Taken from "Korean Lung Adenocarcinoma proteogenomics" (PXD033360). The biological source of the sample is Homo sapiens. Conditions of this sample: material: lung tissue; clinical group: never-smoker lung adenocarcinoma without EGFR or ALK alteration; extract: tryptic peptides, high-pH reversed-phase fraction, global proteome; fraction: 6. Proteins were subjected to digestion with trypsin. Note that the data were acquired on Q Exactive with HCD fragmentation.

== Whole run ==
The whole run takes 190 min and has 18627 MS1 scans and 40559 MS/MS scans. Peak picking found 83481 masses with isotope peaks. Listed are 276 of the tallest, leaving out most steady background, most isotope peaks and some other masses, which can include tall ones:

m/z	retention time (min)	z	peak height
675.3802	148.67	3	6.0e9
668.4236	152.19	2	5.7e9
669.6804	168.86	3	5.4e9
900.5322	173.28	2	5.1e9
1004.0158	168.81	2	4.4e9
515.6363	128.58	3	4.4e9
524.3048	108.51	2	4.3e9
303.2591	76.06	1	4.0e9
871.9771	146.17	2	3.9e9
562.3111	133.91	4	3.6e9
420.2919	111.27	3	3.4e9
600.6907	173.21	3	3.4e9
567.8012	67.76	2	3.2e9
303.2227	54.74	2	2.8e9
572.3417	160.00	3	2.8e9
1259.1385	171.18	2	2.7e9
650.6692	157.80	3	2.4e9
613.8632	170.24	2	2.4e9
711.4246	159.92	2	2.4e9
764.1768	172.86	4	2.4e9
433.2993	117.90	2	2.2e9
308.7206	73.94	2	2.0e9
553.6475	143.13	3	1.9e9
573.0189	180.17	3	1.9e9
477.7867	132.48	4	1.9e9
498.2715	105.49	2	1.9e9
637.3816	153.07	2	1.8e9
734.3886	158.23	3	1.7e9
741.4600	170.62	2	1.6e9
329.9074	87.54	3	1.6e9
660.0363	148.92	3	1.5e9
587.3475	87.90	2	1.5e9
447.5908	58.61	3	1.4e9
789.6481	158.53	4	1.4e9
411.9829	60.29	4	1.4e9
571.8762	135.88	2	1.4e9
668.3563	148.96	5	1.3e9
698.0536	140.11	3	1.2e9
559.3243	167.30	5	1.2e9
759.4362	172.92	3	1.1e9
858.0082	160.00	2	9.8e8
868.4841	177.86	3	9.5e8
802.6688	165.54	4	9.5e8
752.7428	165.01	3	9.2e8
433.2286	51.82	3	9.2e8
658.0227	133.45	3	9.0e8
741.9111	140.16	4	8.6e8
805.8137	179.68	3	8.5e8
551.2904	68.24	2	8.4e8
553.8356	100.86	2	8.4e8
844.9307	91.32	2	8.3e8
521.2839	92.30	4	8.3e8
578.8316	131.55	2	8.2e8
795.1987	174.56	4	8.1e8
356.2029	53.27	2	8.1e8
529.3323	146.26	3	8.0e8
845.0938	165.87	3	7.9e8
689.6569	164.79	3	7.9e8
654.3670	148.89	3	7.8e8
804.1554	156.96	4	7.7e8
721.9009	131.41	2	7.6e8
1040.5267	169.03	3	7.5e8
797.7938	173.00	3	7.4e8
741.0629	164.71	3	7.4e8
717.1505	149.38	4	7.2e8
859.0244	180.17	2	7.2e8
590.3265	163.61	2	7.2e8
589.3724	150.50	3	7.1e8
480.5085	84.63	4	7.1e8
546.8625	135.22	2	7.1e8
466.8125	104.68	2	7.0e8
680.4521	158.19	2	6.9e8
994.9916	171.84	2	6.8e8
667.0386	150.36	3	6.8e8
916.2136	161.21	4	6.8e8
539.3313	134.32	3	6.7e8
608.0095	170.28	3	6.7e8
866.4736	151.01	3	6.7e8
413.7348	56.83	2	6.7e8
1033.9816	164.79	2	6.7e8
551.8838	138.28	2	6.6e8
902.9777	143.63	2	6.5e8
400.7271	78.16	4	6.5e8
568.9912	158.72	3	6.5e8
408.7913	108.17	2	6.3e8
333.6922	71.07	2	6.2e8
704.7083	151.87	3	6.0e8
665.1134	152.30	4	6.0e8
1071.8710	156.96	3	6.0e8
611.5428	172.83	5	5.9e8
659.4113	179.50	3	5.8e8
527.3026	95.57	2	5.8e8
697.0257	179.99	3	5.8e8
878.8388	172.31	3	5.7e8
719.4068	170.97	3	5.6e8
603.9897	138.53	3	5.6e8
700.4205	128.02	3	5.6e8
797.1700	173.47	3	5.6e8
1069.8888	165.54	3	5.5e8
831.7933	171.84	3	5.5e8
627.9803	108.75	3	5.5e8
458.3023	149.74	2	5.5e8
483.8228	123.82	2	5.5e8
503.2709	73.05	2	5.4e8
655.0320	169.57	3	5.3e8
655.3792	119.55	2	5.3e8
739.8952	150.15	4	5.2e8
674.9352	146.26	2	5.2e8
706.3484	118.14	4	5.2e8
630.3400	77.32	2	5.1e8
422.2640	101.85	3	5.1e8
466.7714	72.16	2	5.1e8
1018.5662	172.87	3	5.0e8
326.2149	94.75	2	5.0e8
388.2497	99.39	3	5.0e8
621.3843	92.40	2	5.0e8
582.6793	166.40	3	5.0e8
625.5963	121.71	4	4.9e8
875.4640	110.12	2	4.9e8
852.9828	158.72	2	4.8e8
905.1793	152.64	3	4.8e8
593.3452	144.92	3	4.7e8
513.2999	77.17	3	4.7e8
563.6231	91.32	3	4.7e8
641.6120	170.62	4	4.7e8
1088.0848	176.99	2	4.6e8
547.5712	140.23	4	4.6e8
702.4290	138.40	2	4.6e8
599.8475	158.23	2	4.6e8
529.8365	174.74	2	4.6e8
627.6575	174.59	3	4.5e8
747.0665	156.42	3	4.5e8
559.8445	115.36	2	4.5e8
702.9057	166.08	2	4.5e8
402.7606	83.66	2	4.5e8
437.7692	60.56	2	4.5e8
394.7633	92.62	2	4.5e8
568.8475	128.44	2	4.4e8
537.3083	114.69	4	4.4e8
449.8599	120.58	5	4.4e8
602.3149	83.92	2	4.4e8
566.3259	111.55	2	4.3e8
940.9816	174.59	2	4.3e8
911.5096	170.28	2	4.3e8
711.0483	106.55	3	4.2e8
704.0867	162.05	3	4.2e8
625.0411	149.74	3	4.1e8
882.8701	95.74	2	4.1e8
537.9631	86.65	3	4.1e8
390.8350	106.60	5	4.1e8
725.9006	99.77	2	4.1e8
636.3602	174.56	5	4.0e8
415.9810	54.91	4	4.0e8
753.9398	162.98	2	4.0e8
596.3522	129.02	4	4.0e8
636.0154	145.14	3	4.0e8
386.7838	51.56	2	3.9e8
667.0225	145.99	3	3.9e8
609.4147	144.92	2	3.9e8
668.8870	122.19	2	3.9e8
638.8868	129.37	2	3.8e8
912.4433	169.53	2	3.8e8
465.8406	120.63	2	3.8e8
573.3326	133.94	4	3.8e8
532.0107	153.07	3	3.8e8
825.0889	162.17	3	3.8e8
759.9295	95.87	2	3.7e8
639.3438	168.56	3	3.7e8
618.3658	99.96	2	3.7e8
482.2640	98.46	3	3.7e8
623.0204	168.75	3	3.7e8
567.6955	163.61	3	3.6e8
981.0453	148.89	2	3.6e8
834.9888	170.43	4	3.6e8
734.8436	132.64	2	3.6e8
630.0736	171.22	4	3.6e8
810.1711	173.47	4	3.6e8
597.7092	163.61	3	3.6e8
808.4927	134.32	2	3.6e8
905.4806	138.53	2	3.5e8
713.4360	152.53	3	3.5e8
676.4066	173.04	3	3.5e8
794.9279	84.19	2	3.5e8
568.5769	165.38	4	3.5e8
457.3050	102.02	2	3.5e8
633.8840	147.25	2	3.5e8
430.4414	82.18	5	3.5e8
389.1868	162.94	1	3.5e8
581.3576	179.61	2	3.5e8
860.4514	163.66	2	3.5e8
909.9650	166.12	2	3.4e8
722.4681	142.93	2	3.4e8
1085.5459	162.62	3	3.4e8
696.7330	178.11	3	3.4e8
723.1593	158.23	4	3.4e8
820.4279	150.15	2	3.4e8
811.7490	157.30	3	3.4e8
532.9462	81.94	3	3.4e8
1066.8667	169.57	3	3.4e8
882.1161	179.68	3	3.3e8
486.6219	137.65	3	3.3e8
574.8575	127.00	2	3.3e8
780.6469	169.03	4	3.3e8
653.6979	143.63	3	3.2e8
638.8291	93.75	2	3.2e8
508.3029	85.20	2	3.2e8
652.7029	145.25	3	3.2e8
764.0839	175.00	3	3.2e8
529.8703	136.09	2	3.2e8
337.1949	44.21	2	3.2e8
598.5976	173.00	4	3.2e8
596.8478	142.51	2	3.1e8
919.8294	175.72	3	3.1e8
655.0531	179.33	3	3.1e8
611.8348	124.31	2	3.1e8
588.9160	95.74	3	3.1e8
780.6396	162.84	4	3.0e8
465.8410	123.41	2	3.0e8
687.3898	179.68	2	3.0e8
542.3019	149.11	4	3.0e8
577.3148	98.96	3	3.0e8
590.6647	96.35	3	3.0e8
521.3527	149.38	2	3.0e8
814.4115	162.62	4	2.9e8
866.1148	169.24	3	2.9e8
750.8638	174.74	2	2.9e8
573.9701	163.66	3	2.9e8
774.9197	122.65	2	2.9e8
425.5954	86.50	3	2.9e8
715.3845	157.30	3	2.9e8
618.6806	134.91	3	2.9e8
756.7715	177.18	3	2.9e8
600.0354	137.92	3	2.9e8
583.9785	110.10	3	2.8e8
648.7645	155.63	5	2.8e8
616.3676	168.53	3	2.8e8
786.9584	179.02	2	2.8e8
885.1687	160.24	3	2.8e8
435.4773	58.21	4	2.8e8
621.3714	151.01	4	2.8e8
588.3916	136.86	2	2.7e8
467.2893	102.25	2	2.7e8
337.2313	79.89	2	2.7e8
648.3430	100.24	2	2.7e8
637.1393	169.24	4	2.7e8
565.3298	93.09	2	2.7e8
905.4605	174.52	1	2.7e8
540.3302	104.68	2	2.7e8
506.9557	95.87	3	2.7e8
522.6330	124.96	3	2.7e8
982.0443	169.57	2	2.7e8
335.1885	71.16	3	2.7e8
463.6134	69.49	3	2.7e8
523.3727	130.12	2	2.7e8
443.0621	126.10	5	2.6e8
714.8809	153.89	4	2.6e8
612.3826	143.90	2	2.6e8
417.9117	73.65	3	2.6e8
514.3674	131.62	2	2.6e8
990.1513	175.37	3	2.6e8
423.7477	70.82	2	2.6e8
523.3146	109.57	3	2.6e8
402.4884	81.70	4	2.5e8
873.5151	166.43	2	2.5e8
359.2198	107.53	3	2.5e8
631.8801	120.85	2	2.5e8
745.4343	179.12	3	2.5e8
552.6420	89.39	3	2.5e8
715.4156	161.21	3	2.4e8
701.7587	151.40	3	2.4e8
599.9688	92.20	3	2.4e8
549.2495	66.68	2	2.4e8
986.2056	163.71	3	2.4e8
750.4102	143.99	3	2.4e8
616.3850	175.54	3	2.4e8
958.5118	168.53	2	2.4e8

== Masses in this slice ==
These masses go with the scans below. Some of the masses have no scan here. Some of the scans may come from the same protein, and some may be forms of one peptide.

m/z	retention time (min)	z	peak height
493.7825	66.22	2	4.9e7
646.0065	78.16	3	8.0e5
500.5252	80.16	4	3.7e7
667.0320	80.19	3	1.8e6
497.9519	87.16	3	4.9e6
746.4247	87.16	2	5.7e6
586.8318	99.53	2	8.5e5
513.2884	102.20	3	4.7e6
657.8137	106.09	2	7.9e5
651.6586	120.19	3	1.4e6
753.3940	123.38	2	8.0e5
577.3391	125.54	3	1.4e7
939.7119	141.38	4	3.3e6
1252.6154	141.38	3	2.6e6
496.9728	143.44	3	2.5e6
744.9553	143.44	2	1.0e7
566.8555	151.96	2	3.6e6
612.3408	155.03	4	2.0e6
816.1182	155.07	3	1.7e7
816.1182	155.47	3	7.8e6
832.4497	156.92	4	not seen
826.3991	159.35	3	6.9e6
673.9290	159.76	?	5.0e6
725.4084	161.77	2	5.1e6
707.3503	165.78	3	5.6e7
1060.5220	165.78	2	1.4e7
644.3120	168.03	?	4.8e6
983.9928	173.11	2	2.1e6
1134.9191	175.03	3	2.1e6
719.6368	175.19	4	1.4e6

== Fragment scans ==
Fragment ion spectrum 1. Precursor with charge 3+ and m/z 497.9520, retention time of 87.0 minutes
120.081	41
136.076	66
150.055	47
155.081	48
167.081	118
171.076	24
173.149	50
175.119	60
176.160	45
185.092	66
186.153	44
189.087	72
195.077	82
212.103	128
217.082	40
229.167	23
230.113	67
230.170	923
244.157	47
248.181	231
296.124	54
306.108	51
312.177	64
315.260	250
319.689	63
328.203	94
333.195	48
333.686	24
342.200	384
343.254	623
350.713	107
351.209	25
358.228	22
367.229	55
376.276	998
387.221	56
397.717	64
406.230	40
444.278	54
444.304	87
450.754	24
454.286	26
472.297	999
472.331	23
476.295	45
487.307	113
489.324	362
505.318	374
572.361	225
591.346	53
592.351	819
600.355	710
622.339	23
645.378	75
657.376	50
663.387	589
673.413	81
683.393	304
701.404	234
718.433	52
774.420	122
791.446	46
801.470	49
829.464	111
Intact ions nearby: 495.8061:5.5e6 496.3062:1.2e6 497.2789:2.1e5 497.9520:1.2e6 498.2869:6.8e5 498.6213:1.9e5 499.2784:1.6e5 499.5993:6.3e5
Candidate: [TMT6plex]-IEQTQASEK[TMT6plex] (almost certain)
From: Laminin subunit alpha-4 (LAMA4, Q16363)
Peak labels: 472.297 b2 | 376.276 y1 | 230.170 whole tag | 592.351 y3 | 600.355 b3 | 343.254 b1 | 663.387 y4 | 505.318 y2 | 683.393 b4-H2O | 315.260 a1 | 701.404 b4 | 572.361 a3 | 212.103 int. QT-H2O | 774.420 y5-NH3 | 487.307 y2-H2O | 829.464 b5 | 444.304 a2 | 673.413 a4 | 645.378 y4-H2O | 189.087 int. SE-CO | 230.113 int. QT | 387.221 y5-H2O++ | 801.470 a5 | 244.157 y2-H2O++ | 791.446 y5 | 217.082 int. SE | 454.286 b2-H2O

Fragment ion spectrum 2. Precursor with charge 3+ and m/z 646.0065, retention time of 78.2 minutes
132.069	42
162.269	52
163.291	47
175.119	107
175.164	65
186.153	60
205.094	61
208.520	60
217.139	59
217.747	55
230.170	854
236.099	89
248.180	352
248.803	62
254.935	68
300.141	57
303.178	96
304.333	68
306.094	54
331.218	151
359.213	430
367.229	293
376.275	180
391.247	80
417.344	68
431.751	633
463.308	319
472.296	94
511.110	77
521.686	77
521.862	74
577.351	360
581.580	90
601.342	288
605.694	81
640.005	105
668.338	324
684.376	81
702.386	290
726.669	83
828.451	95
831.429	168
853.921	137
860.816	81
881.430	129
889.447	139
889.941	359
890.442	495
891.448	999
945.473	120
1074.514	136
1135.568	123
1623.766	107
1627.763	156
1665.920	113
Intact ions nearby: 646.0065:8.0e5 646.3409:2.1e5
Candidate: [TMT6plex]-ELETENEERNSK[TMT6plex] (almost certain)
From: Mitochondrial nucleoid-associated protein 1 (MTNAP1, Q9BSJ5)
Peak labels: 230.170 whole tag | 431.751 y5++ | 359.213 b1 | 577.351 y3 | 668.338 y9++ | 463.308 y2 | 367.229 y4++ | 702.386 b4 | 601.342 b3 | 376.275 y1 | 831.429 b5 | 331.218 a1 | 1074.514 b7 | 945.473 b6 | 640.005 prec-H2O+++ | 472.296 b2 | 684.376 b4-H2O

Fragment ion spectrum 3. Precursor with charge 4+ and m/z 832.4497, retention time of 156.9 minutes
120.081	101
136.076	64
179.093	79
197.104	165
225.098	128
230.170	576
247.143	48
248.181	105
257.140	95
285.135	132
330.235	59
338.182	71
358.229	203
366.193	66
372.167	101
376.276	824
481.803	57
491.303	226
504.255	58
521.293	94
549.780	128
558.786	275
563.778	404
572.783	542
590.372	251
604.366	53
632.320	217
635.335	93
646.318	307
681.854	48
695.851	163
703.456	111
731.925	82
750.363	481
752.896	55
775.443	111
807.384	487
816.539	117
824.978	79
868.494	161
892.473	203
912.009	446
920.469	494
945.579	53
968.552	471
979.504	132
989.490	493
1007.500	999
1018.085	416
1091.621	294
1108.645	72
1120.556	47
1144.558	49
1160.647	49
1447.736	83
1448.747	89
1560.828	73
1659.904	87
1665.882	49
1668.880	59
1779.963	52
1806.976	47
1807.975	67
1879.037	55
Candidate: [TMT6plex]-QYNDGLSHFVISSVSPTRYELIVDK[TMT6plex] via the M+1 peak (almost certain)
From: Laminin subunit alpha-4 (LAMA4, Q16363)
Peak labels: 1007.500 b7 | 376.276 y1 | 230.170 whole tag | 572.783 b8++ | 920.469 b6 | 989.490 b7-H2O | 807.384 b5 | 750.363 b4 | 968.552 y15++ | 912.009 y14++ | 1018.085 y16++ | 563.778 b8-H2O++ | 646.318 b9++ | 1091.621 y17++ | 590.372 y3 | 491.303 y2 | 892.473 a6 | 358.229 b1 | 197.104 int. SH-CO | 695.851 b10++ | 868.494 y13++ | 285.135 int. HF | 979.504 a7 | 225.098 int. SH | 816.539 y5 | 775.443 y11++ | 703.456 y4 | 372.167 int. SHF | 120.081 immonium F | 257.140 int. HF-CO | 521.293 b2 | 635.335 b3 | 731.925 y10++ | 824.978 y12++ | 1108.645 y7 | 338.182 int. LSH | 136.076 immonium Y | 330.235 a1 | 945.579 y6 | 1144.558 b8 | 247.143 int. FV

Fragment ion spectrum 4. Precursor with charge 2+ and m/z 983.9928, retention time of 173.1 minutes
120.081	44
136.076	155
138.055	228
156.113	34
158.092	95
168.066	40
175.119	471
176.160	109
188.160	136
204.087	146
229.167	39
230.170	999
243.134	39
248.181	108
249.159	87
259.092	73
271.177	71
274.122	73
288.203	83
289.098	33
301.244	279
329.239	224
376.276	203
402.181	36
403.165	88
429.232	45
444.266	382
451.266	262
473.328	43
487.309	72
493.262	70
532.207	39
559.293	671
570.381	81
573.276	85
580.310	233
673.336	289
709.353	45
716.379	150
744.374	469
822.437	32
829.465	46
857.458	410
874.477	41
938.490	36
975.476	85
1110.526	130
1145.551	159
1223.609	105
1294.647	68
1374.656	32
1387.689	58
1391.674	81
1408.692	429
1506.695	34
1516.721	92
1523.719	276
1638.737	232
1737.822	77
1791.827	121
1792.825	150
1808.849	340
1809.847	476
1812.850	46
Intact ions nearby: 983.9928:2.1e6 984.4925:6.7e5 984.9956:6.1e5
Candidate: [TMT6plex]-VDDNALQC[Carbamidomethyl]LEEYLR (almost certain)
From: Beta-1,3-galactosyl-O-glycosyl-glycoprotein beta-1,6-N-acetylglucosaminyltransferase 3 (GCNT3, O95395)
Peak labels: 230.170 whole tag | 559.293 b3 | 175.119 y1 | 744.374 b5 | 1408.692 y11 | 857.458 b6 | 444.266 b2 | 673.336 b4 | 301.244 a1 | 1523.719 y12 | 451.266 y3 | 580.310 y4 | 1638.737 y13 | 329.239 b1 | 1145.551 b8 | 136.076 immonium Y | 716.379 a5 | 1110.526 y8 | 1223.609 y9 | 158.092 y1-NH3 | 1516.721 b11 | 403.165 int. C[Carbamidomethyl]LE | 975.476 prec-NH3++ | 288.203 y2 | 1391.674 y11-NH3 | 259.092 int. EE | 274.122 int. C[Carbamidomethyl]L | 271.177 y2-NH3 | 1294.647 y10 | 829.465 a6 | 709.353 y5 | 243.134 int. LE | 532.207 int. C[Carbamidomethyl]LEE | 402.181 int. LQC[Carbamidomethyl] | 1506.695 y12-NH3 | 289.098 int. QC[Carbamidomethyl] | 822.437 y6

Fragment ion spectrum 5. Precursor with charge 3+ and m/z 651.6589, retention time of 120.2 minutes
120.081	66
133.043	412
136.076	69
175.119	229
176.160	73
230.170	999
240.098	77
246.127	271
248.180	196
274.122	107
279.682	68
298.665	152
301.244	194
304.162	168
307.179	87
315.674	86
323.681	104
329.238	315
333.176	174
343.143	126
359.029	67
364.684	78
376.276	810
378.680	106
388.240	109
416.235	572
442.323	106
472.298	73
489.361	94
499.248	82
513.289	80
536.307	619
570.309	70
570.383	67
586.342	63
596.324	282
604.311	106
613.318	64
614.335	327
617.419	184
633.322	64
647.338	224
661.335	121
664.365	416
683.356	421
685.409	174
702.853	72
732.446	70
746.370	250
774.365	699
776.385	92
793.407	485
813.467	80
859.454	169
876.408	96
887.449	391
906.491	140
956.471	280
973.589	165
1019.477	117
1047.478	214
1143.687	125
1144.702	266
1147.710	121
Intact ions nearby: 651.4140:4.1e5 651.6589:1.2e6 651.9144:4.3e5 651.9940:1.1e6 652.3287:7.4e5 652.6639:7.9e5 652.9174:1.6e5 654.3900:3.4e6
Candidate: [TMT6plex]-GEPTC[Carbamidomethyl]LC[Carbamidomethyl]IEQC[Carbamidomethyl]K[TMT6plex] (almost certain)
From: Follistatin-related protein 1 (FSTL1, Q12841)
Peak labels: 230.170 whole tag | 376.276 y1 | 774.365 b5 | 536.307 y2 | 416.235 b2 | 793.407 y4 | 664.365 y3 | 133.043 immonium C(cam) | 887.449 b6 | 614.335 b4 | 596.324 b4-H2O | 246.127 int. C[Carbamidomethyl]L-CO | 746.370 a5 | 647.338 y3-NH3 | 1047.478 b7 | 859.454 a6 | 906.491 y5 | 388.240 a2 | 274.122 int. C[Carbamidomethyl]L | 776.385 y4-NH3 | 513.289 b3 | 586.342 a4

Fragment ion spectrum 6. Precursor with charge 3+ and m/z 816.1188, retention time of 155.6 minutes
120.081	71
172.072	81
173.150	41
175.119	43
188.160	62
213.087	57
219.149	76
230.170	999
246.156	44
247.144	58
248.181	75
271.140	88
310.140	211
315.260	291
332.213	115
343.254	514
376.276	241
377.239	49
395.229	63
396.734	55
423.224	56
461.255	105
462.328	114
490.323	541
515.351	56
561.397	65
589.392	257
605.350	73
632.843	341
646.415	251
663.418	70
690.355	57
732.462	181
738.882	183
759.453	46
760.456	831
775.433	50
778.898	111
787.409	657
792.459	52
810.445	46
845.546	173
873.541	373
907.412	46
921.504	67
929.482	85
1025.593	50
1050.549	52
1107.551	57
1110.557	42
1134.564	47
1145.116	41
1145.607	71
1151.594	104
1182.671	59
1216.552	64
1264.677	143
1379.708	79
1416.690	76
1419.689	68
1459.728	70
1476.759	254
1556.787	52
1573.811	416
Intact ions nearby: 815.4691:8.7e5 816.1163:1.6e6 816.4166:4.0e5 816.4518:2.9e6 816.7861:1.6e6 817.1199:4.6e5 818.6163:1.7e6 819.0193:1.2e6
Candidate: [TMT6plex]-LFVGNLPPDITEEEMRK[TMT6plex] (almost certain)
From: Non-POU domain-containing octamer-binding protein (NONO, Q15233)
Peak labels: 230.170 whole tag | 760.456 b5 | 787.409 y11++ | 490.323 b2 | 343.254 b1 | 1573.811 y11 | 873.541 b6 | 632.843 y8++ | 315.260 a1 | 589.392 b3 | 1476.759 y10 | 646.415 b4 | 376.276 y1 | 310.140 int. PPD | 738.882 y10++ | 732.462 a5 | 845.546 a6 | 1264.677 y8 | 332.213 y3++ | 462.328 a2 | 778.898 y11-NH3++ | 461.255 y5++ | 1151.594 y7 | 271.140 int. VGN | 929.482 y14++ | 172.072 int. GN | 1379.708 y9 | 219.149 int. FV-CO | 120.081 immonium F | 1459.728 y10-NH3 | 663.418 y3 | 921.504 y5 | 561.397 a3 | 1182.671 b9 | 247.144 int. FV | 690.355 y9++ | 213.087 int. PD | 423.224 int. LPPD | 515.351 y2-NH3 | 396.734 y4++ | 1556.787 y11-NH3 | 792.459 y4 | 1050.549 y6 | 775.433 y4-NH3 | 1134.564 y7-NH3 | 810.445 prec-NH3+++

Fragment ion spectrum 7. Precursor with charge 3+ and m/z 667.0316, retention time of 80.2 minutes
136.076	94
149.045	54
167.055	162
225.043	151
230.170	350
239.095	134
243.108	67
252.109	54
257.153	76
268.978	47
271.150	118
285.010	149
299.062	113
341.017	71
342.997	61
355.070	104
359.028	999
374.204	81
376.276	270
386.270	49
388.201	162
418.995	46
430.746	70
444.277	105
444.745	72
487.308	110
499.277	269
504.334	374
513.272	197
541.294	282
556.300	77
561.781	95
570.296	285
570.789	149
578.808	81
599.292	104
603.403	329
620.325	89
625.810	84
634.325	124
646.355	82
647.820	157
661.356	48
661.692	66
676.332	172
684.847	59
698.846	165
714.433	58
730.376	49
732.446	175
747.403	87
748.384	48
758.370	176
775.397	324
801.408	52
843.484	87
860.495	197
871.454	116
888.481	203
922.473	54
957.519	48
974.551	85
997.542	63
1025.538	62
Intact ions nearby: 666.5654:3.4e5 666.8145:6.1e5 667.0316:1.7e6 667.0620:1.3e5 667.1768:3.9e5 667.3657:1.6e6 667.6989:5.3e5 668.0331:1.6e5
Candidate: [TMT6plex]-RMEELHNQEVQK[TMT6plex] (almost certain)
From: Non-POU domain-containing octamer-binding protein (NONO, Q15233)
Peak labels: 504.334 y2 | 230.170 whole tag | 603.403 y3 | 775.397 b4 | 570.296 b7++ | 376.276 y1 | 888.481 b5 | 513.272 b6++ | 758.370 b4-NH3 | 732.446 y4 | 698.846 b9++ | 388.201 b4++ | 634.325 b8++ | 871.454 b5-NH3 | 487.308 y2-NH3 | 561.781 b7-NH3++ | 843.484 y5-NH3 | 747.403 a4 | 974.551 y6 | 625.810 b8-NH3++ | 646.355 b3 | 444.745 b5++ | 243.108 int. NQ | 661.692 prec-NH3+++ 13C | 997.542 a6 | 1025.538 b6 | 714.433 y4-H2O | 252.109 int. HN | 386.270 b1 | 748.384 b10++ | 957.519 y6-NH3 | 661.356 prec-NH3+++

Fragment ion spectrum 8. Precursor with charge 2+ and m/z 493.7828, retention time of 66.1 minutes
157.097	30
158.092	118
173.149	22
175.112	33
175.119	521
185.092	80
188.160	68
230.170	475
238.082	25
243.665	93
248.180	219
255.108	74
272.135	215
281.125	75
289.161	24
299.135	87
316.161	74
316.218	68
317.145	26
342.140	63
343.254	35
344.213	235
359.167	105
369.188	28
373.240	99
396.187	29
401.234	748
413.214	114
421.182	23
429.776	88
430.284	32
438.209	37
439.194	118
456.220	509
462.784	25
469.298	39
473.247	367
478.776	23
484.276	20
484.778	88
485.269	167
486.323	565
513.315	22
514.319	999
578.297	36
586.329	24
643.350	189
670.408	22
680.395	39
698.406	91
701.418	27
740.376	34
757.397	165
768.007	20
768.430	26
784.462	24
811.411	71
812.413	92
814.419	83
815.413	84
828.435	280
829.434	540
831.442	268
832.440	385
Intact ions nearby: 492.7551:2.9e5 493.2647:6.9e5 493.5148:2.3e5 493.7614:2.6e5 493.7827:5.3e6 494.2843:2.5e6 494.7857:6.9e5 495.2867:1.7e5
Candidate: [TMT6plex]-NGIPSNR (almost certain)
From: Acyl-protein thioesterase 1 (LYPLA1, O75608)
Peak labels: 514.319 b3 | 401.234 b2 | 486.323 a3 | 175.119 y1 | 456.220 y4-NH3 | 230.170 whole tag | 473.247 y4 | 344.213 b1 | 272.135 y2-NH3 | 643.350 y6 | 485.269 prec-NH3++ | 158.092 y1-NH3 | 359.167 y3-NH3 | 373.240 a2 | 698.406 b5 | 484.778 prec-H2O++ | 299.135 int. PSN | 185.092 int. PS | 281.125 int. PSN-H2O | 316.218 a1 | 680.395 b5-H2O | 157.097 int. PS-CO | 289.161 y2 | 586.329 y5 | 670.408 a5

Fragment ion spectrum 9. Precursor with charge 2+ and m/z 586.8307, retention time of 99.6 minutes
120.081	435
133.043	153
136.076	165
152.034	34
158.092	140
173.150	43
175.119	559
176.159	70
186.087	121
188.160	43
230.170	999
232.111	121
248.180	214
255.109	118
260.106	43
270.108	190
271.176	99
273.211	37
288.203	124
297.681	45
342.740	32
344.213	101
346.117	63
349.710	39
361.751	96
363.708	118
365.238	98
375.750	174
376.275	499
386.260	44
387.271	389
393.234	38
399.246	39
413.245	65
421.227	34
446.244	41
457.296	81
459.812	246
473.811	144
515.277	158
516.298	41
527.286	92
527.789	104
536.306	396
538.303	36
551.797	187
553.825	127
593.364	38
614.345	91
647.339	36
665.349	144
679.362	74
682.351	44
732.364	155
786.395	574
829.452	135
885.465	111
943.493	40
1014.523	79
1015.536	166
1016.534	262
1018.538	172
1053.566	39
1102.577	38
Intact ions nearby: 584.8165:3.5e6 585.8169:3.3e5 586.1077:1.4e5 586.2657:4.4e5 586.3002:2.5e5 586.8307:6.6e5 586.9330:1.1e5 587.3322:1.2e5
Candidate: [TMT6plex]-NGGGVGDVLR (almost certain)
From: Inositol 1,4,5-trisphosphate-gated calcium channel ITPR2 (ITPR2, Q14571)
Peak labels: 230.170 whole tag | 786.395 b7 | 175.119 y1 | 387.271 y3 | 515.277 b4 | 158.092 y1-NH3 | 829.452 y9 | 288.203 y2 | 885.465 b8 | 344.213 b1 | 271.176 y2-NH3 | 614.345 b5

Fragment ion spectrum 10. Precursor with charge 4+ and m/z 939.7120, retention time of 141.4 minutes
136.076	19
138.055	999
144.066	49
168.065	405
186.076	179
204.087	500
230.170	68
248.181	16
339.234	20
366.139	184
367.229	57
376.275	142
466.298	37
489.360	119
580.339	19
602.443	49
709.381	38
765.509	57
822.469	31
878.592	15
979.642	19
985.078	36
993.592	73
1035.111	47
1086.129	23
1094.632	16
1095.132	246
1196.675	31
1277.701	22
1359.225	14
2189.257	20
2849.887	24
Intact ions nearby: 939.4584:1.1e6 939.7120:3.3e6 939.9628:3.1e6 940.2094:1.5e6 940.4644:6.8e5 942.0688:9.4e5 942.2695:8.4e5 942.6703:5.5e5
Candidate: [TMT6plex]-HVNEINATIYLLK[TMT6plex] carrying about 1769 Da of N-glycan of unsettled composition, taking the precursor as the M+1 isotope peak (highly likely)
From: Laminin subunit alpha-4 (LAMA4, Q16363)
Peak labels: 138.055 ox HexNAc fragment | 204.087 ox HexNAc | 168.065 ox HexNAc-2H2O | 1095.132 Y1++ | 366.139 ox HexHexNAc | 186.076 ox HexNAc-H2O | 376.275 y1 | 489.360 y2 | 993.592 Y0++ | 230.170 whole tag | 765.509 y4 | 367.229 b1 | 602.443 y3 | 144.066 ox HexNAc fragment | 709.381 b4 | 466.298 b2 | 1196.675 Y2++ | 822.469 b5 | 1277.701 Y3++ | 339.234 a1 | 2189.257 Y1 | 136.076 immonium Y | 979.642 y6 | 580.339 b3 | 878.592 y5

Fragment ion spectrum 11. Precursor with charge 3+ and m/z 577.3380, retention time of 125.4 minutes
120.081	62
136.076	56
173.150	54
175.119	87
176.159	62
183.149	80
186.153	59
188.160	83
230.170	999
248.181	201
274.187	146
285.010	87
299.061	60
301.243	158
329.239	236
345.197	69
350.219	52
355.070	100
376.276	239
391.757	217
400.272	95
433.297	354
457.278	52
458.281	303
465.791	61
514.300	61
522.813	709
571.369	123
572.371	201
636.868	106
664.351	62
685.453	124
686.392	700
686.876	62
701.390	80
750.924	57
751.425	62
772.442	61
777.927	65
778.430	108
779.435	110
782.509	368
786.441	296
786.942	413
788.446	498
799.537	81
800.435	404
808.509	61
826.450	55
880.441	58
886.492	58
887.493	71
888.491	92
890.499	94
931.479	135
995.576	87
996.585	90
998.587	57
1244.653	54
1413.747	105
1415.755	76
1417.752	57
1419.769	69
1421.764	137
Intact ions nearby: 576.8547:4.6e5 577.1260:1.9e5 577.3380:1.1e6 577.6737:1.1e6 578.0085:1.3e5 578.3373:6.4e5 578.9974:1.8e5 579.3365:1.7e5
Candidate: [TMT6plex]-VELDNMPLRGK[TMT6plex] (almost certain)
From: Non-POU domain-containing octamer-binding protein (NONO, Q15233)
Peak labels: 230.170 whole tag | 522.813 y7++ | 686.392 b4 | 800.435 b5 | 782.509 y5-NH3 | 433.297 y2 | 458.281 b2 | 376.276 y1 | 329.239 b1 | 391.757 y5-NH3++ | 572.371 y3-NH3 | 301.243 a1 | 931.479 b6 | 685.453 y4-NH3 | 571.369 b3 | 636.868 y9++ | 400.272 y5++ | 799.537 y5 | 701.390 y10++ | 772.442 a5 | 514.300 y7-NH3++ | 465.791 y6++ | 457.278 y6-NH3++

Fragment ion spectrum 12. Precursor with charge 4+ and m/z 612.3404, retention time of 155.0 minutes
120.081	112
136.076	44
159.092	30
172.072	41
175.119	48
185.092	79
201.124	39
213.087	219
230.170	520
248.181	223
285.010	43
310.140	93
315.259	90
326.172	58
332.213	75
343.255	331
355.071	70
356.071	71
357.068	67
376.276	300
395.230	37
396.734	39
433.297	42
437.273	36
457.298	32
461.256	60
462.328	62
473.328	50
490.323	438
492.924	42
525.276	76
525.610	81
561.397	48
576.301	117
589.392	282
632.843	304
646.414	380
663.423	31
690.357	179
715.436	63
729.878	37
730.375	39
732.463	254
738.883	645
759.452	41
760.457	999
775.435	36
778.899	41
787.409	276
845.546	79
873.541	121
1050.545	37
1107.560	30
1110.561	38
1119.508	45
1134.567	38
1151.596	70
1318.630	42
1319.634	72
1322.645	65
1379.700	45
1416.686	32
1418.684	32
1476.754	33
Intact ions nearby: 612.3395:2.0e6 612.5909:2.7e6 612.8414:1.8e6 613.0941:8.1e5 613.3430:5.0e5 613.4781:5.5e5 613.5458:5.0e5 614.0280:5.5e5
Same neutral mass as scan 6, at another charge. The peaks in common include that scan's y6, y7, y8++, y9, y9++, y10, y10++ and y11++.
Candidate: [TMT6plex]-LFVGNLPPDITEEEMRK[TMT6plex] (almost certain)
From: Non-POU domain-containing octamer-binding protein (NONO, Q15233)
Peak labels: 760.457 b5 | 738.883 y10++ | 230.170 whole tag | 490.323 b2 | 646.414 b4 | 343.255 b1 | 632.843 y8++ | 376.276 y1 | 589.392 b3 | 787.409 y11++ | 732.463 a5 | 213.087 int. PD | 690.357 y9++ | 873.541 b6 | 576.301 y7++ | 120.081 immonium F | 310.140 int. PPD | 315.259 a1 | 525.610 y11+++ 13C | 845.546 a6 | 185.092 int. PD-CO | 525.276 y11+++ | 332.213 y3++ | 1151.596 y7 | 462.328 a2 | 461.256 y5++ | 326.172 int. PDI | 561.397 a3 | 1379.700 y9 | 492.924 y10+++ | 778.899 y11-NH3++ | 172.072 int. GN | 396.734 y4++ | 730.375 y10-NH3++ | 1134.567 y7-NH3 | 729.878 y10-H2O++ | 1050.545 y6 | 775.435 y4-NH3 | 1476.754 y10 | 663.423 y3

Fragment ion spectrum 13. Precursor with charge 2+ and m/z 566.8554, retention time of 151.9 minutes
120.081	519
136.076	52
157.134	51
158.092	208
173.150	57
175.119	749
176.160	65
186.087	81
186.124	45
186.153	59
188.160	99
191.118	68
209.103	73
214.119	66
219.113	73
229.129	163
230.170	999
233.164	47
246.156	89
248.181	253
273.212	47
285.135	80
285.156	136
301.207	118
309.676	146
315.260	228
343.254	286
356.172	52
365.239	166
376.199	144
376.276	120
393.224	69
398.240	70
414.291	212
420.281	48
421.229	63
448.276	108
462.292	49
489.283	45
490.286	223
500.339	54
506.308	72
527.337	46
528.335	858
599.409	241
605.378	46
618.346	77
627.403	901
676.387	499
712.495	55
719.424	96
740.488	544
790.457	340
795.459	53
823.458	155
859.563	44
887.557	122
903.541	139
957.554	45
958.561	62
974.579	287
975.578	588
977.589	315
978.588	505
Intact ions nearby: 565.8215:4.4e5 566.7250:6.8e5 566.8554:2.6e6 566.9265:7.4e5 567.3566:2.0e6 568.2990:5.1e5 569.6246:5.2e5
Candidate: [TMT6plex]-LANVLFAR (almost certain)
From: Dehydrogenase/reductase SDR family member 13 (DHRS13, Q6UX07)
Peak labels: 230.170 whole tag | 627.403 b4 | 528.335 b3 | 175.119 y1 | 740.488 b5 | 120.081 immonium F | 790.457 y7 | 343.254 b1 | 599.409 a4 | 315.260 a1 | 414.291 b2 | 158.092 y1-NH3 | 229.129 y2-NH3 | 376.199 y3-NH3 | 285.156 int. ANV | 887.557 b6 | 719.424 y6 | 246.156 y2 | 186.087 int. AN | 219.113 int. FA | 506.308 y4 | 398.240 int. ANVL | 393.224 y3 | 191.118 int. FA-CO | 214.119 int. NV | 712.495 a5 | 500.339 a3 | 605.378 y5 | 489.283 y4-NH3 | 186.124 int. NV-CO | 859.563 a6

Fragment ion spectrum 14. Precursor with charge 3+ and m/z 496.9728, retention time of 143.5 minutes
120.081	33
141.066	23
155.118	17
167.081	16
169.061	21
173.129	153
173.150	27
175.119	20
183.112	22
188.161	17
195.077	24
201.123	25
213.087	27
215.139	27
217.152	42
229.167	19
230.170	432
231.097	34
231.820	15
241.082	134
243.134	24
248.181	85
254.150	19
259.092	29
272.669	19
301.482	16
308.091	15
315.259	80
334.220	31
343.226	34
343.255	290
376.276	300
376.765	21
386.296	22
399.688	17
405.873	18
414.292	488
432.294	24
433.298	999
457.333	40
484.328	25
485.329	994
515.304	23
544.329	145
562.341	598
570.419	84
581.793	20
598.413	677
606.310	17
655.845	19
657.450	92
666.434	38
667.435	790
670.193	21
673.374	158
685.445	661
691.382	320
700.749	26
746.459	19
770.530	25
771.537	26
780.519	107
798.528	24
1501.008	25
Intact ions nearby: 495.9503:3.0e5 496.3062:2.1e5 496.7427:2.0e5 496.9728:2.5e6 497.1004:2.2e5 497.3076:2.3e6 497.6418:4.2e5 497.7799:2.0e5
Candidate: [TMT6plex]-LAALSIEEGK[TMT6plex] (almost certain)
From: Laminin subunit alpha-4 (LAMA4, Q16363)
Peak labels: 433.298 y2 | 485.329 b3 | 667.435 b5-H2O | 598.413 b4 | 685.445 b5 | 562.341 y3 | 414.292 b2 | 230.170 whole tag | 691.382 y4 | 376.276 y1 | 343.255 b1 | 673.374 y4-H2O | 173.129 int. LS-CO | 544.329 y3-H2O | 241.082 int. EE-H2O | 780.519 b6-H2O | 657.450 a5 | 570.419 a4 | 315.259 a1 | 217.152 y2++ | 457.333 a3 | 231.097 int. EE-CO | 259.092 int. EE | 215.139 int. IE-CO | 770.530 a6 | 201.123 int. LS | 243.134 int. IE | 798.528 b6 | 183.112 int. LS-H2O | 386.296 a2 | 272.669 y3-H2O++

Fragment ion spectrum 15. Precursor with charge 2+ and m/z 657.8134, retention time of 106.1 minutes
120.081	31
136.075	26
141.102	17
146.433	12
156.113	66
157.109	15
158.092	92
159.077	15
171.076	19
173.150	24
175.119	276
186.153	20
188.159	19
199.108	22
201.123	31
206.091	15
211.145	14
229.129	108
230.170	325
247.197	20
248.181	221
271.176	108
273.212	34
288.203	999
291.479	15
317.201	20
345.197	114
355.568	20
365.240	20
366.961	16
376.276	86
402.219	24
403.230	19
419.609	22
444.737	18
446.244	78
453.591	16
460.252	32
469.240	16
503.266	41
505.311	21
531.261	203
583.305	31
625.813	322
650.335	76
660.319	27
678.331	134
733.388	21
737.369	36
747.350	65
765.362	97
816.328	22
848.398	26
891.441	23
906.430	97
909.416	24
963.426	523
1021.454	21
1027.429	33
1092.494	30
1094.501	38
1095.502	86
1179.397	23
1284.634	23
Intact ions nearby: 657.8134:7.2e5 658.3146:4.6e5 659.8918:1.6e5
Candidate: [TMT6plex]-DGEFSM[Oxidation]DLR (almost certain)
From: Profilin-1 (PFN1, P07737)
Peak labels: 288.203 y2 | 963.426 b7-CH4SO | 230.170 whole tag | 625.813 prec-CH4SO++ | 175.119 y1 | 531.261 b3 | 678.331 b4 | 345.197 b1 | 271.176 y2-NH3 | 765.362 b5 | 906.430 y8-CH4SO | 158.092 y1-NH3 | 650.335 a4 | 747.350 b5-H2O | 503.266 a3 | 737.369 a5 | 1027.429 b7 | 120.081 immonium F | 660.319 b4-H2O | 848.398 b6-CH4SO | 402.219 b2 | 317.201 a1 | 403.230 y3 | 157.109 y1-H2O

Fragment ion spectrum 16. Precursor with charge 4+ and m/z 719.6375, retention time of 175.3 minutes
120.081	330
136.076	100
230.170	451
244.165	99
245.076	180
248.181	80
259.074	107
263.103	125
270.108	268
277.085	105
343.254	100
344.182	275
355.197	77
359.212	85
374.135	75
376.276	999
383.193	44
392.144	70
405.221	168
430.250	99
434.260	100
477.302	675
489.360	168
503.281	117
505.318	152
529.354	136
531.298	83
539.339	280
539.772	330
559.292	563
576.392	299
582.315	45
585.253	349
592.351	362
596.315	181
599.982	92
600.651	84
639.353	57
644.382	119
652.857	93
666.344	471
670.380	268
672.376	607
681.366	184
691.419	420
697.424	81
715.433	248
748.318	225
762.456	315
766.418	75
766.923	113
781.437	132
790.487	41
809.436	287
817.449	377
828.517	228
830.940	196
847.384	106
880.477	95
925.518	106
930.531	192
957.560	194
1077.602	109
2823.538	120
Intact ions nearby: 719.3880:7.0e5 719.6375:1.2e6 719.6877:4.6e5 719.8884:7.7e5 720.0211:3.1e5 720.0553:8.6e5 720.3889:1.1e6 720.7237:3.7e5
Candidate: [TMT6plex]-EAELHPGDLLGLGEHFLFMYK[TMT6plex] via the M+1 peak (almost certain)
From: Ras-interacting protein 1 (RASIP1, Q5U651)
Peak labels: 376.276 y1 | 672.376 b4 | 559.292 b3 | 230.170 whole tag | 817.449 y4 | 120.081 immonium F | 539.772 b8++ | 809.436 b5 | 539.339 y2 | 270.108 int. PGD | 670.380 y3 | 830.940 b14++ | 930.531 y5 | 681.366 b11++ | 596.315 b9++ | 405.221 b5++ | 781.437 a5 | 644.382 a4 | 766.923 b13++ 13C | 1077.602 y6 | 136.076 immonium Y | 430.250 b2 | 652.857 b10++ | 599.982 b15+++ | 359.212 b1 | 531.298 a3 | 766.418 b13++ | 383.193 int. PGDL

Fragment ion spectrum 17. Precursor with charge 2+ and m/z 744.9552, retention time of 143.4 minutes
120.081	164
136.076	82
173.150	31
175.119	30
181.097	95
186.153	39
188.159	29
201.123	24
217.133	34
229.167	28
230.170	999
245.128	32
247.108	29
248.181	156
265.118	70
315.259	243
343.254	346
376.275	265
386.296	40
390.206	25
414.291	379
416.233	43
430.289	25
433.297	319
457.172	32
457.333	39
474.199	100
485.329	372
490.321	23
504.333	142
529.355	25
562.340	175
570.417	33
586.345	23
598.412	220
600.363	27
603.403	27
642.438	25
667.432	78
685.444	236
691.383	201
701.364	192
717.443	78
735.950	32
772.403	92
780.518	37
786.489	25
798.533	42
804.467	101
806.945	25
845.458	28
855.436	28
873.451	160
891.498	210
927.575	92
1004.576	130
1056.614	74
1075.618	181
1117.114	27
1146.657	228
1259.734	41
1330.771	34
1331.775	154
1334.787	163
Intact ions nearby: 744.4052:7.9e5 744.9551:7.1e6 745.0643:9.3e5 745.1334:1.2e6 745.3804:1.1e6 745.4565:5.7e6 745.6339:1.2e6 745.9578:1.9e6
The same neutral mass as scan 14, at another charge and at about the same time. The peaks in common include that scan's b3, b4, b5, b6, y1, y2, y3 and y4.
Candidate: [TMT6plex]-LAALSIEEGK[TMT6plex] (almost certain)
From: Laminin subunit alpha-4 (LAMA4, Q16363)
Peak labels: 230.170 whole tag | 414.291 b2 | 485.329 b3 | 343.254 b1 | 433.297 y2 | 376.275 y1 | 315.259 a1 | 685.444 b5 | 1146.657 y9 | 598.412 b4 | 891.498 y6 | 691.383 y4 | 1075.618 y8 | 562.340 y3 | 1004.576 y7 | 804.467 y5 | 927.575 b7 | 667.432 b5-H2O | 1056.614 b8 | 798.533 b6 | 386.296 a2 | 457.333 a3 | 780.518 b6-H2O | 570.417 a4 | 735.950 prec-H2O++ | 201.123 int. LS

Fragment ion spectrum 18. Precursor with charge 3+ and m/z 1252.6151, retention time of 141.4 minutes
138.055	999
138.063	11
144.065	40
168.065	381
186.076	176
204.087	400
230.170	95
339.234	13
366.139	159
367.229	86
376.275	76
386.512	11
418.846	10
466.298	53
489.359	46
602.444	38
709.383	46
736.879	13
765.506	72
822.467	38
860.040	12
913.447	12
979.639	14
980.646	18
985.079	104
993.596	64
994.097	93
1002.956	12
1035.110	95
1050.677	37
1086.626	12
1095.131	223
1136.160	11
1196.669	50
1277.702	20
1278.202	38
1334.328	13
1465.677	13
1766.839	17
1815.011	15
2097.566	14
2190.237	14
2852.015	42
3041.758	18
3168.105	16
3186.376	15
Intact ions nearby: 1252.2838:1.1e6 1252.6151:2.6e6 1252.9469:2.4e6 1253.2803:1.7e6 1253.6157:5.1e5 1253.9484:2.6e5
Candidate: [TMT6plex]-HVNEINATIYLLK[TMT6plex], glycosylated (about 1769 Da of glycan, composition uncertain), taking the precursor as the M+1 isotope peak (highly likely)
From: Laminin subunit alpha-4 (LAMA4, Q16363)
Peak labels: 138.055 ox HexNAc fragment | 204.087 ox HexNAc | 168.065 ox HexNAc-2H2O | 1095.131 Y1++ | 186.076 ox HexNAc-H2O | 366.139 ox HexHexNAc | 230.170 whole tag | 994.097 Y0++ 13C | 367.229 b1 | 376.275 y1 | 765.506 y4 | 993.596 Y0++ | 466.298 b2 | 1196.669 Y2++ | 489.359 y2 | 709.383 b4 | 144.065 ox HexNAc fragment | 602.444 y3 | 1278.202 Y3++ 13C | 822.467 b5 | 1050.677 y7 | 1277.702 Y3++ | 979.639 y6 | 339.234 a1

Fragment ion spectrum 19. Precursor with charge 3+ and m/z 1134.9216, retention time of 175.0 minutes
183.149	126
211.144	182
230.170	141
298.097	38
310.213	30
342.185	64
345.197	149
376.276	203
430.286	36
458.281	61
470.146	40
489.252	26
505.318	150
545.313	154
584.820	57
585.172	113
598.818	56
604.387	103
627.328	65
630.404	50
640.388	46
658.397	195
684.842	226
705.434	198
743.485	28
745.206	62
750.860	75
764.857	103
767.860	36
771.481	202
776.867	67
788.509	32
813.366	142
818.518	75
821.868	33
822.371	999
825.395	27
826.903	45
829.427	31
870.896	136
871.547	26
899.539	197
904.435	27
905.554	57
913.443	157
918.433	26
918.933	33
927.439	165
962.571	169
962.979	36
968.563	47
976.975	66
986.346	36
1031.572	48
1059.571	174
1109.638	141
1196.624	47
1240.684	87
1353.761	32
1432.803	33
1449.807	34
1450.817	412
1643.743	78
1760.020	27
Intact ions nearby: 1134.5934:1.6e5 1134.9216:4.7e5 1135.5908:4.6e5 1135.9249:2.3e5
Candidate: [TMT6plex]-DISILQC[Carbamidomethyl]HGDC[Carbamidomethyl]DPLVPLMFGSLTVEK[TMT6plex] (almost certain)
From: Acyl-protein thioesterase 1 (LYPLA1, O75608)
Peak labels: 822.371 b12++ | 1450.817 y11 | 684.842 b10++ | 376.276 y1 | 771.481 b5 | 705.434 y4 | 899.539 b6 | 658.397 b4 | 211.144 int. PL | 1059.571 b7 | 962.571 y7 | 927.439 b14++ | 545.313 b3 | 505.318 y2 | 345.197 b1 | 813.366 b12-H2O++ | 1109.638 y8 | 230.170 whole tag | 870.896 b13++ | 183.149 int. PL-CO | 764.857 b11++ | 604.387 y3 | 1240.684 y9 | 1643.743 b12 | 818.518 y5 | 976.975 b15++ | 627.328 b9++ | 342.185 int. PLM | 458.281 b2 | 905.554 y6 | 598.818 b8++ | 630.404 a4 | 1031.572 a7 | 1196.624 b8 | 640.388 b4-H2O | 470.146 int. C[Carbamidomethyl]HGD | 298.097 int. C[Carbamidomethyl]H | 430.286 a2 | 1432.803 y11-H2O | 918.933 b14-NH3++ | 1353.761 y10 | 310.213 int. PLV | 743.485 a5 | 1760.020 y14 | 918.433 b14-H2O++ | 489.252 int. PLMF | 871.547 a6

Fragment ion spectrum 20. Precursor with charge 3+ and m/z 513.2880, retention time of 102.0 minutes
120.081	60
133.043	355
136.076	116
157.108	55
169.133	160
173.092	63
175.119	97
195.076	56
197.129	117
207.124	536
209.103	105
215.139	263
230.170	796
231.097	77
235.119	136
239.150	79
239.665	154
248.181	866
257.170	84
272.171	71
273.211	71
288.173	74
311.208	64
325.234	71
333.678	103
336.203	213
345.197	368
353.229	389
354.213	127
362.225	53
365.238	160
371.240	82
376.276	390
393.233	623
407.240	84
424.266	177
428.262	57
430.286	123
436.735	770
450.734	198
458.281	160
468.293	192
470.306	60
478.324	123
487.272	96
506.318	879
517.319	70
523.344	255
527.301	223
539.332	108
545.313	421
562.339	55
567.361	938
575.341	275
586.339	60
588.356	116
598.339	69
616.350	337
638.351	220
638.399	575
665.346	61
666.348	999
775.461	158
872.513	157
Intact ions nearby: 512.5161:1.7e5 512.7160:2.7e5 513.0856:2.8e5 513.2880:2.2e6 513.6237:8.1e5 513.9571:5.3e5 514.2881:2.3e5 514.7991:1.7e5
Candidate: [TMT6plex]-YIC[Carbamidomethyl]PHAPVRPV (almost certain)
From: Acyl-protein thioesterase 1 (LYPLA1, O75608)
Peak labels: 666.348 b3 | 567.361 y5 | 506.318 b2 | 230.170 whole tag | 393.233 b1 | 638.399 y6 | 353.229 y3-H2O | 133.043 immonium C(cam) | 215.139 y2 | 638.351 a3 | 450.734 b5++ | 424.266 int. APVR | 365.238 a1 | 775.461 y7 | 872.513 y8 | 354.213 y3-NH3 | 478.324 a2 | 197.129 y2-H2O | 136.076 immonium Y | 371.240 y3 | 470.306 y4

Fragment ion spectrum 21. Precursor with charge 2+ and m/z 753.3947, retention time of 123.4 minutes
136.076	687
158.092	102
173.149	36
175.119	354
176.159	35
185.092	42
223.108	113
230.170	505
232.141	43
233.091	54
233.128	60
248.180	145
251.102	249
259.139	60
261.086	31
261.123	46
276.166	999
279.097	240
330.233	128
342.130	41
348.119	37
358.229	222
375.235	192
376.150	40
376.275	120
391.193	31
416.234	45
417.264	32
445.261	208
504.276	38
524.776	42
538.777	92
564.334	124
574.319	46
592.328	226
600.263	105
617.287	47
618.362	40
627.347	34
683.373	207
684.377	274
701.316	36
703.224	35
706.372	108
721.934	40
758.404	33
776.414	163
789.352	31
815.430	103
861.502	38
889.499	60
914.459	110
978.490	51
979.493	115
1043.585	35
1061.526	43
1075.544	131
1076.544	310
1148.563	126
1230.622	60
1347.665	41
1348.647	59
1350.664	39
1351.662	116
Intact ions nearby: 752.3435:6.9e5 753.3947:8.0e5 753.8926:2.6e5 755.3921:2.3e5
Candidate: [TMT6plex]-QSFPSLPEDTR (almost certain)
From: Protein NDNF (NDNF, Q8TB73)
Peak labels: 276.166 y2 | 230.170 whole tag | 175.119 y1 | 592.328 b3 | 358.229 b1 | 445.261 b2 | 776.414 b5 | 330.233 a1 | 1148.563 y10 | 564.334 a3 | 914.459 y8 | 600.263 y5-NH3 | 158.092 y1-NH3 | 259.139 y2-NH3 | 1230.622 b9 | 889.499 b6 | 617.287 y5 | 574.319 b3-H2O | 1061.526 y9 | 185.092 int. PS | 342.130 int. PED | 861.502 a6 | 758.404 b5-H2O | 417.264 a2 | 391.193 y3

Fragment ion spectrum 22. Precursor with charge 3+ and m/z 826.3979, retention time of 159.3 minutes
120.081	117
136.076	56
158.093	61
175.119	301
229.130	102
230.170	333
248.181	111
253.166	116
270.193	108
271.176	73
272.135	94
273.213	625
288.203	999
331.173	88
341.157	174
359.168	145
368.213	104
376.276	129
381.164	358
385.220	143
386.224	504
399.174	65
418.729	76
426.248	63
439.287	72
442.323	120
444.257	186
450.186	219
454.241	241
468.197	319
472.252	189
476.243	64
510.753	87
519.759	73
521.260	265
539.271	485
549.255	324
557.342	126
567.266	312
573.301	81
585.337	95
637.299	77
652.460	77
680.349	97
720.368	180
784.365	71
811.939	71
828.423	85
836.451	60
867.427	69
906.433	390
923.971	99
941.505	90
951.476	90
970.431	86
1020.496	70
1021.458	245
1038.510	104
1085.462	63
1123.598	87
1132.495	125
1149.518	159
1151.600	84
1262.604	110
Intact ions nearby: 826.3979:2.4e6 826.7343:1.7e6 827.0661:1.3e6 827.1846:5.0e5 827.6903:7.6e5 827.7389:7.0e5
Candidate: [TMT6plex]-C[Trioxidation]SVIRDSLLQDGEFSM[Oxidation]DLR (highly likely)
From: Profilin-1 (PFN1, P07737)
Peak labels: 288.203 y2 | 539.271 a3 | 906.433 y8-CH4SO | 381.164 b1 | 230.170 whole tag | 549.255 b3-H2O | 468.197 b2 | 567.266 b3 | 175.119 y1 | 1021.458 y9-CH4SO | 450.186 b2-H2O | 472.252 int. IRDS | 720.368 y6-CH4SO | 341.157 int. RDS-H2O | 1149.518 y10-CH4SO | 359.168 int. RDS | 385.220 y3-H2O | 120.081 immonium F | 1262.604 y11-CH4SO | 270.193 y2-H2O | 1038.510 b7 | 680.349 b4 | 272.135 int. RD | 951.476 b6 | 510.753 b7-H2O++ | 1123.598 a8 | 970.431 y8 | 1151.600 b8 | 573.301 y5-CH4SO | 637.299 y5 | 418.729 b5++ | 271.176 y2-NH3 | 519.759 b7++ | 784.365 y6 | 1020.496 b7-H2O | 476.243 b6++ | 1085.462 y9 | 158.093 y1-NH3 | 836.451 b5

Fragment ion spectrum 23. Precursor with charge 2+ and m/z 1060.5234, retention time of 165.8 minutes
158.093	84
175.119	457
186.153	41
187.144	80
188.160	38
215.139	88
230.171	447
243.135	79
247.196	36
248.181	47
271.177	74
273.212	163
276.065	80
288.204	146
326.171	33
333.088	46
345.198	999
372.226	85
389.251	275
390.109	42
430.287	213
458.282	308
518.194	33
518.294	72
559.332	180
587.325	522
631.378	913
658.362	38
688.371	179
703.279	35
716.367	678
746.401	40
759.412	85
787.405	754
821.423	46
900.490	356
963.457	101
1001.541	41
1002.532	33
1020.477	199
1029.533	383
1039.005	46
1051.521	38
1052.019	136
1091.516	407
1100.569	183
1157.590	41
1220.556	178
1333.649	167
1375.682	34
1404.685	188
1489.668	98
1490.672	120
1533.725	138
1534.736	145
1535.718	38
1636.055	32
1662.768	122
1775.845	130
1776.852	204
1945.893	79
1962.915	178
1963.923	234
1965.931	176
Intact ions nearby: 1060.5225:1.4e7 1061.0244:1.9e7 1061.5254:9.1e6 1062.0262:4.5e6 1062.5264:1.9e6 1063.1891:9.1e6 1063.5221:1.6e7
Candidate: [TMT6plex]-DLEEALEAGGC[Carbamidomethyl]DLETLR (almost certain)
From: TBC1 domain family member 23 (TBC1D23, Q9NUY8)
Peak labels: 345.198 b1 | 631.378 y5 | 787.405 b5 | 716.367 b4 | 587.325 b3 | 175.119 y1 | 230.171 whole tag | 1091.516 y10 | 1029.533 b7 | 900.490 b6 | 458.282 b2 | 389.251 y3 | 430.287 a2 | 1776.852 y16 13C | 1020.477 y9 | 1404.685 y13 | 1100.569 b8 | 559.332 a3 | 688.371 a4 | 1220.556 y11 | 1333.649 y12 | 288.204 y2 | 1534.736 y14 13C | 1533.725 y14 | 1052.019 prec-NH3++ | 1775.845 y16 | 1662.768 y15 | 1490.672 b12 13C | 963.457 y8 | 1489.668 b12 | 215.139 int. TL | 372.226 y3-NH3 | 759.412 a5 | 158.093 y1-NH3 | 276.065 int. C[Carbamidomethyl]D | 187.144 int. TL-CO | 243.135 int. LE | 271.177 y2-NH3 | 518.294 y4 | 333.088 int. GC[Carbamidomethyl]D | 390.109 int. GGC[Carbamidomethyl]D | 1157.590 b9 | 1001.541 a7 | 746.401 y6 | 1051.521 prec-H2O++ | 518.194 int. C[Carbamidomethyl]DLE

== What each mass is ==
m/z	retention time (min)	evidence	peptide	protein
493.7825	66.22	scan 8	[TMT6plex]-NGIPSNR	LYPLA1
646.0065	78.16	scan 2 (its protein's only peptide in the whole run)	[TMT6plex]-ELETENEERNSK[TMT6plex]	MTNAP1 (rests on one peptide)
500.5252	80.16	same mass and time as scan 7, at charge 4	[TMT6plex]-RMEELHNQEVQK[TMT6plex]	NONO
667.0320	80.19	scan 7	[TMT6plex]-RMEELHNQEVQK[TMT6plex]	NONO
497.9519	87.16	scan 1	[TMT6plex]-IEQTQASEK[TMT6plex]	LAMA4
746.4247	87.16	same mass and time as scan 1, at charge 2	[TMT6plex]-IEQTQASEK[TMT6plex]	LAMA4
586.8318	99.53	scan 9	[TMT6plex]-NGGGVGDVLR	ITPR2
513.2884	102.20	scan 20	[TMT6plex]-YIC[Carbamidomethyl]PHAPVRPV	LYPLA1
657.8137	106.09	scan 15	[TMT6plex]-DGEFSM[Oxidation]DLR	PFN1
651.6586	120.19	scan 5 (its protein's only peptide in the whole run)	[TMT6plex]-GEPTC[Carbamidomethyl]LC[Carbamidomethyl]IEQC[Carbamidomethyl]K[TMT6plex]	FSTL1 (rests on one peptide)
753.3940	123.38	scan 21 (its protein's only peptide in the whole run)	[TMT6plex]-QSFPSLPEDTR	NDNF (rests on one peptide)
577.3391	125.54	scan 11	[TMT6plex]-VELDNMPLRGK[TMT6plex]	NONO
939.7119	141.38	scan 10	[TMT6plex]-HVNEINATIYLLK[TMT6plex] with an N-glycan of about 1769 Da, composition not settled, taking the precursor as the M+1 isotope peak	LAMA4
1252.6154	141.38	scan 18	[TMT6plex]-HVNEINATIYLLK[TMT6plex], glycosylated (about 1769 Da of glycan, composition uncertain), taking the precursor as the M+1 isotope peak	LAMA4
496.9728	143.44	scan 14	[TMT6plex]-LAALSIEEGK[TMT6plex]	LAMA4
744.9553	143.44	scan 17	[TMT6plex]-LAALSIEEGK[TMT6plex]	LAMA4
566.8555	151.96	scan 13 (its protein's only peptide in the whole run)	[TMT6plex]-LANVLFAR	DHRS13 (rests on one peptide)
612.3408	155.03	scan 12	[TMT6plex]-LFVGNLPPDITEEEMRK[TMT6plex]	NONO
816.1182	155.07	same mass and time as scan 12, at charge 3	[TMT6plex]-LFVGNLPPDITEEEMRK[TMT6plex]	NONO
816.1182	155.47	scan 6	[TMT6plex]-LFVGNLPPDITEEEMRK[TMT6plex]	NONO
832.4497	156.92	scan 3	[TMT6plex]-QYNDGLSHFVISSVSPTRYELIVDK[TMT6plex] via the M+1 peak	LAMA4
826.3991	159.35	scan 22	[TMT6plex]-C[Trioxidation]SVIRDSLLQDGEFSM[Oxidation]DLR	PFN1
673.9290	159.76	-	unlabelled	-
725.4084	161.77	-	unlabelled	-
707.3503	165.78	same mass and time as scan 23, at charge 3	[TMT6plex]-DLEEALEAGGC[Carbamidomethyl]DLETLR	TBC1D23
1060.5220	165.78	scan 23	[TMT6plex]-DLEEALEAGGC[Carbamidomethyl]DLETLR	TBC1D23
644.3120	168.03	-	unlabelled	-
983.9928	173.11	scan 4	[TMT6plex]-VDDNALQC[Carbamidomethyl]LEEYLR	GCNT3
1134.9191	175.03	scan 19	[TMT6plex]-DISILQC[Carbamidomethyl]HGDC[Carbamidomethyl]DPLVPLMFGSLTVEK[TMT6plex]	LYPLA1
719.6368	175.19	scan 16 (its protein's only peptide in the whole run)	[TMT6plex]-EAELHPGDLLGLGEHFLFMYK[TMT6plex] via the M+1 peak	RASIP1 (rests on one peptide)

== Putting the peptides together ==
- Scans 1, 3, 10, 14, 17 and 18: 4 peptides of Laminin subunit alpha-4 (LAMA4, Q16363). These scans cover residues 286-295, 310-322, 1306-1330 and 1343-1351 of its 1823 residues.
- Scans 6, 7, 11 and 12: 3 peptides of Non-POU domain-containing octamer-binding protein (NONO, Q15233). These scans cover residues 76-92, 127-137 and 325-336 of its 471 residues.
- Scans 8, 19 and 20: 3 peptides of Acyl-protein thioesterase 1 (LYPLA1, O75608). These scans cover residues 51-61, 106-112 and 163-188 of its 230 residues.
- Scans 15 and 22: 2 peptides of Profilin-1 (PFN1, P07737). These scans cover residues 71-89 of its 140 residues.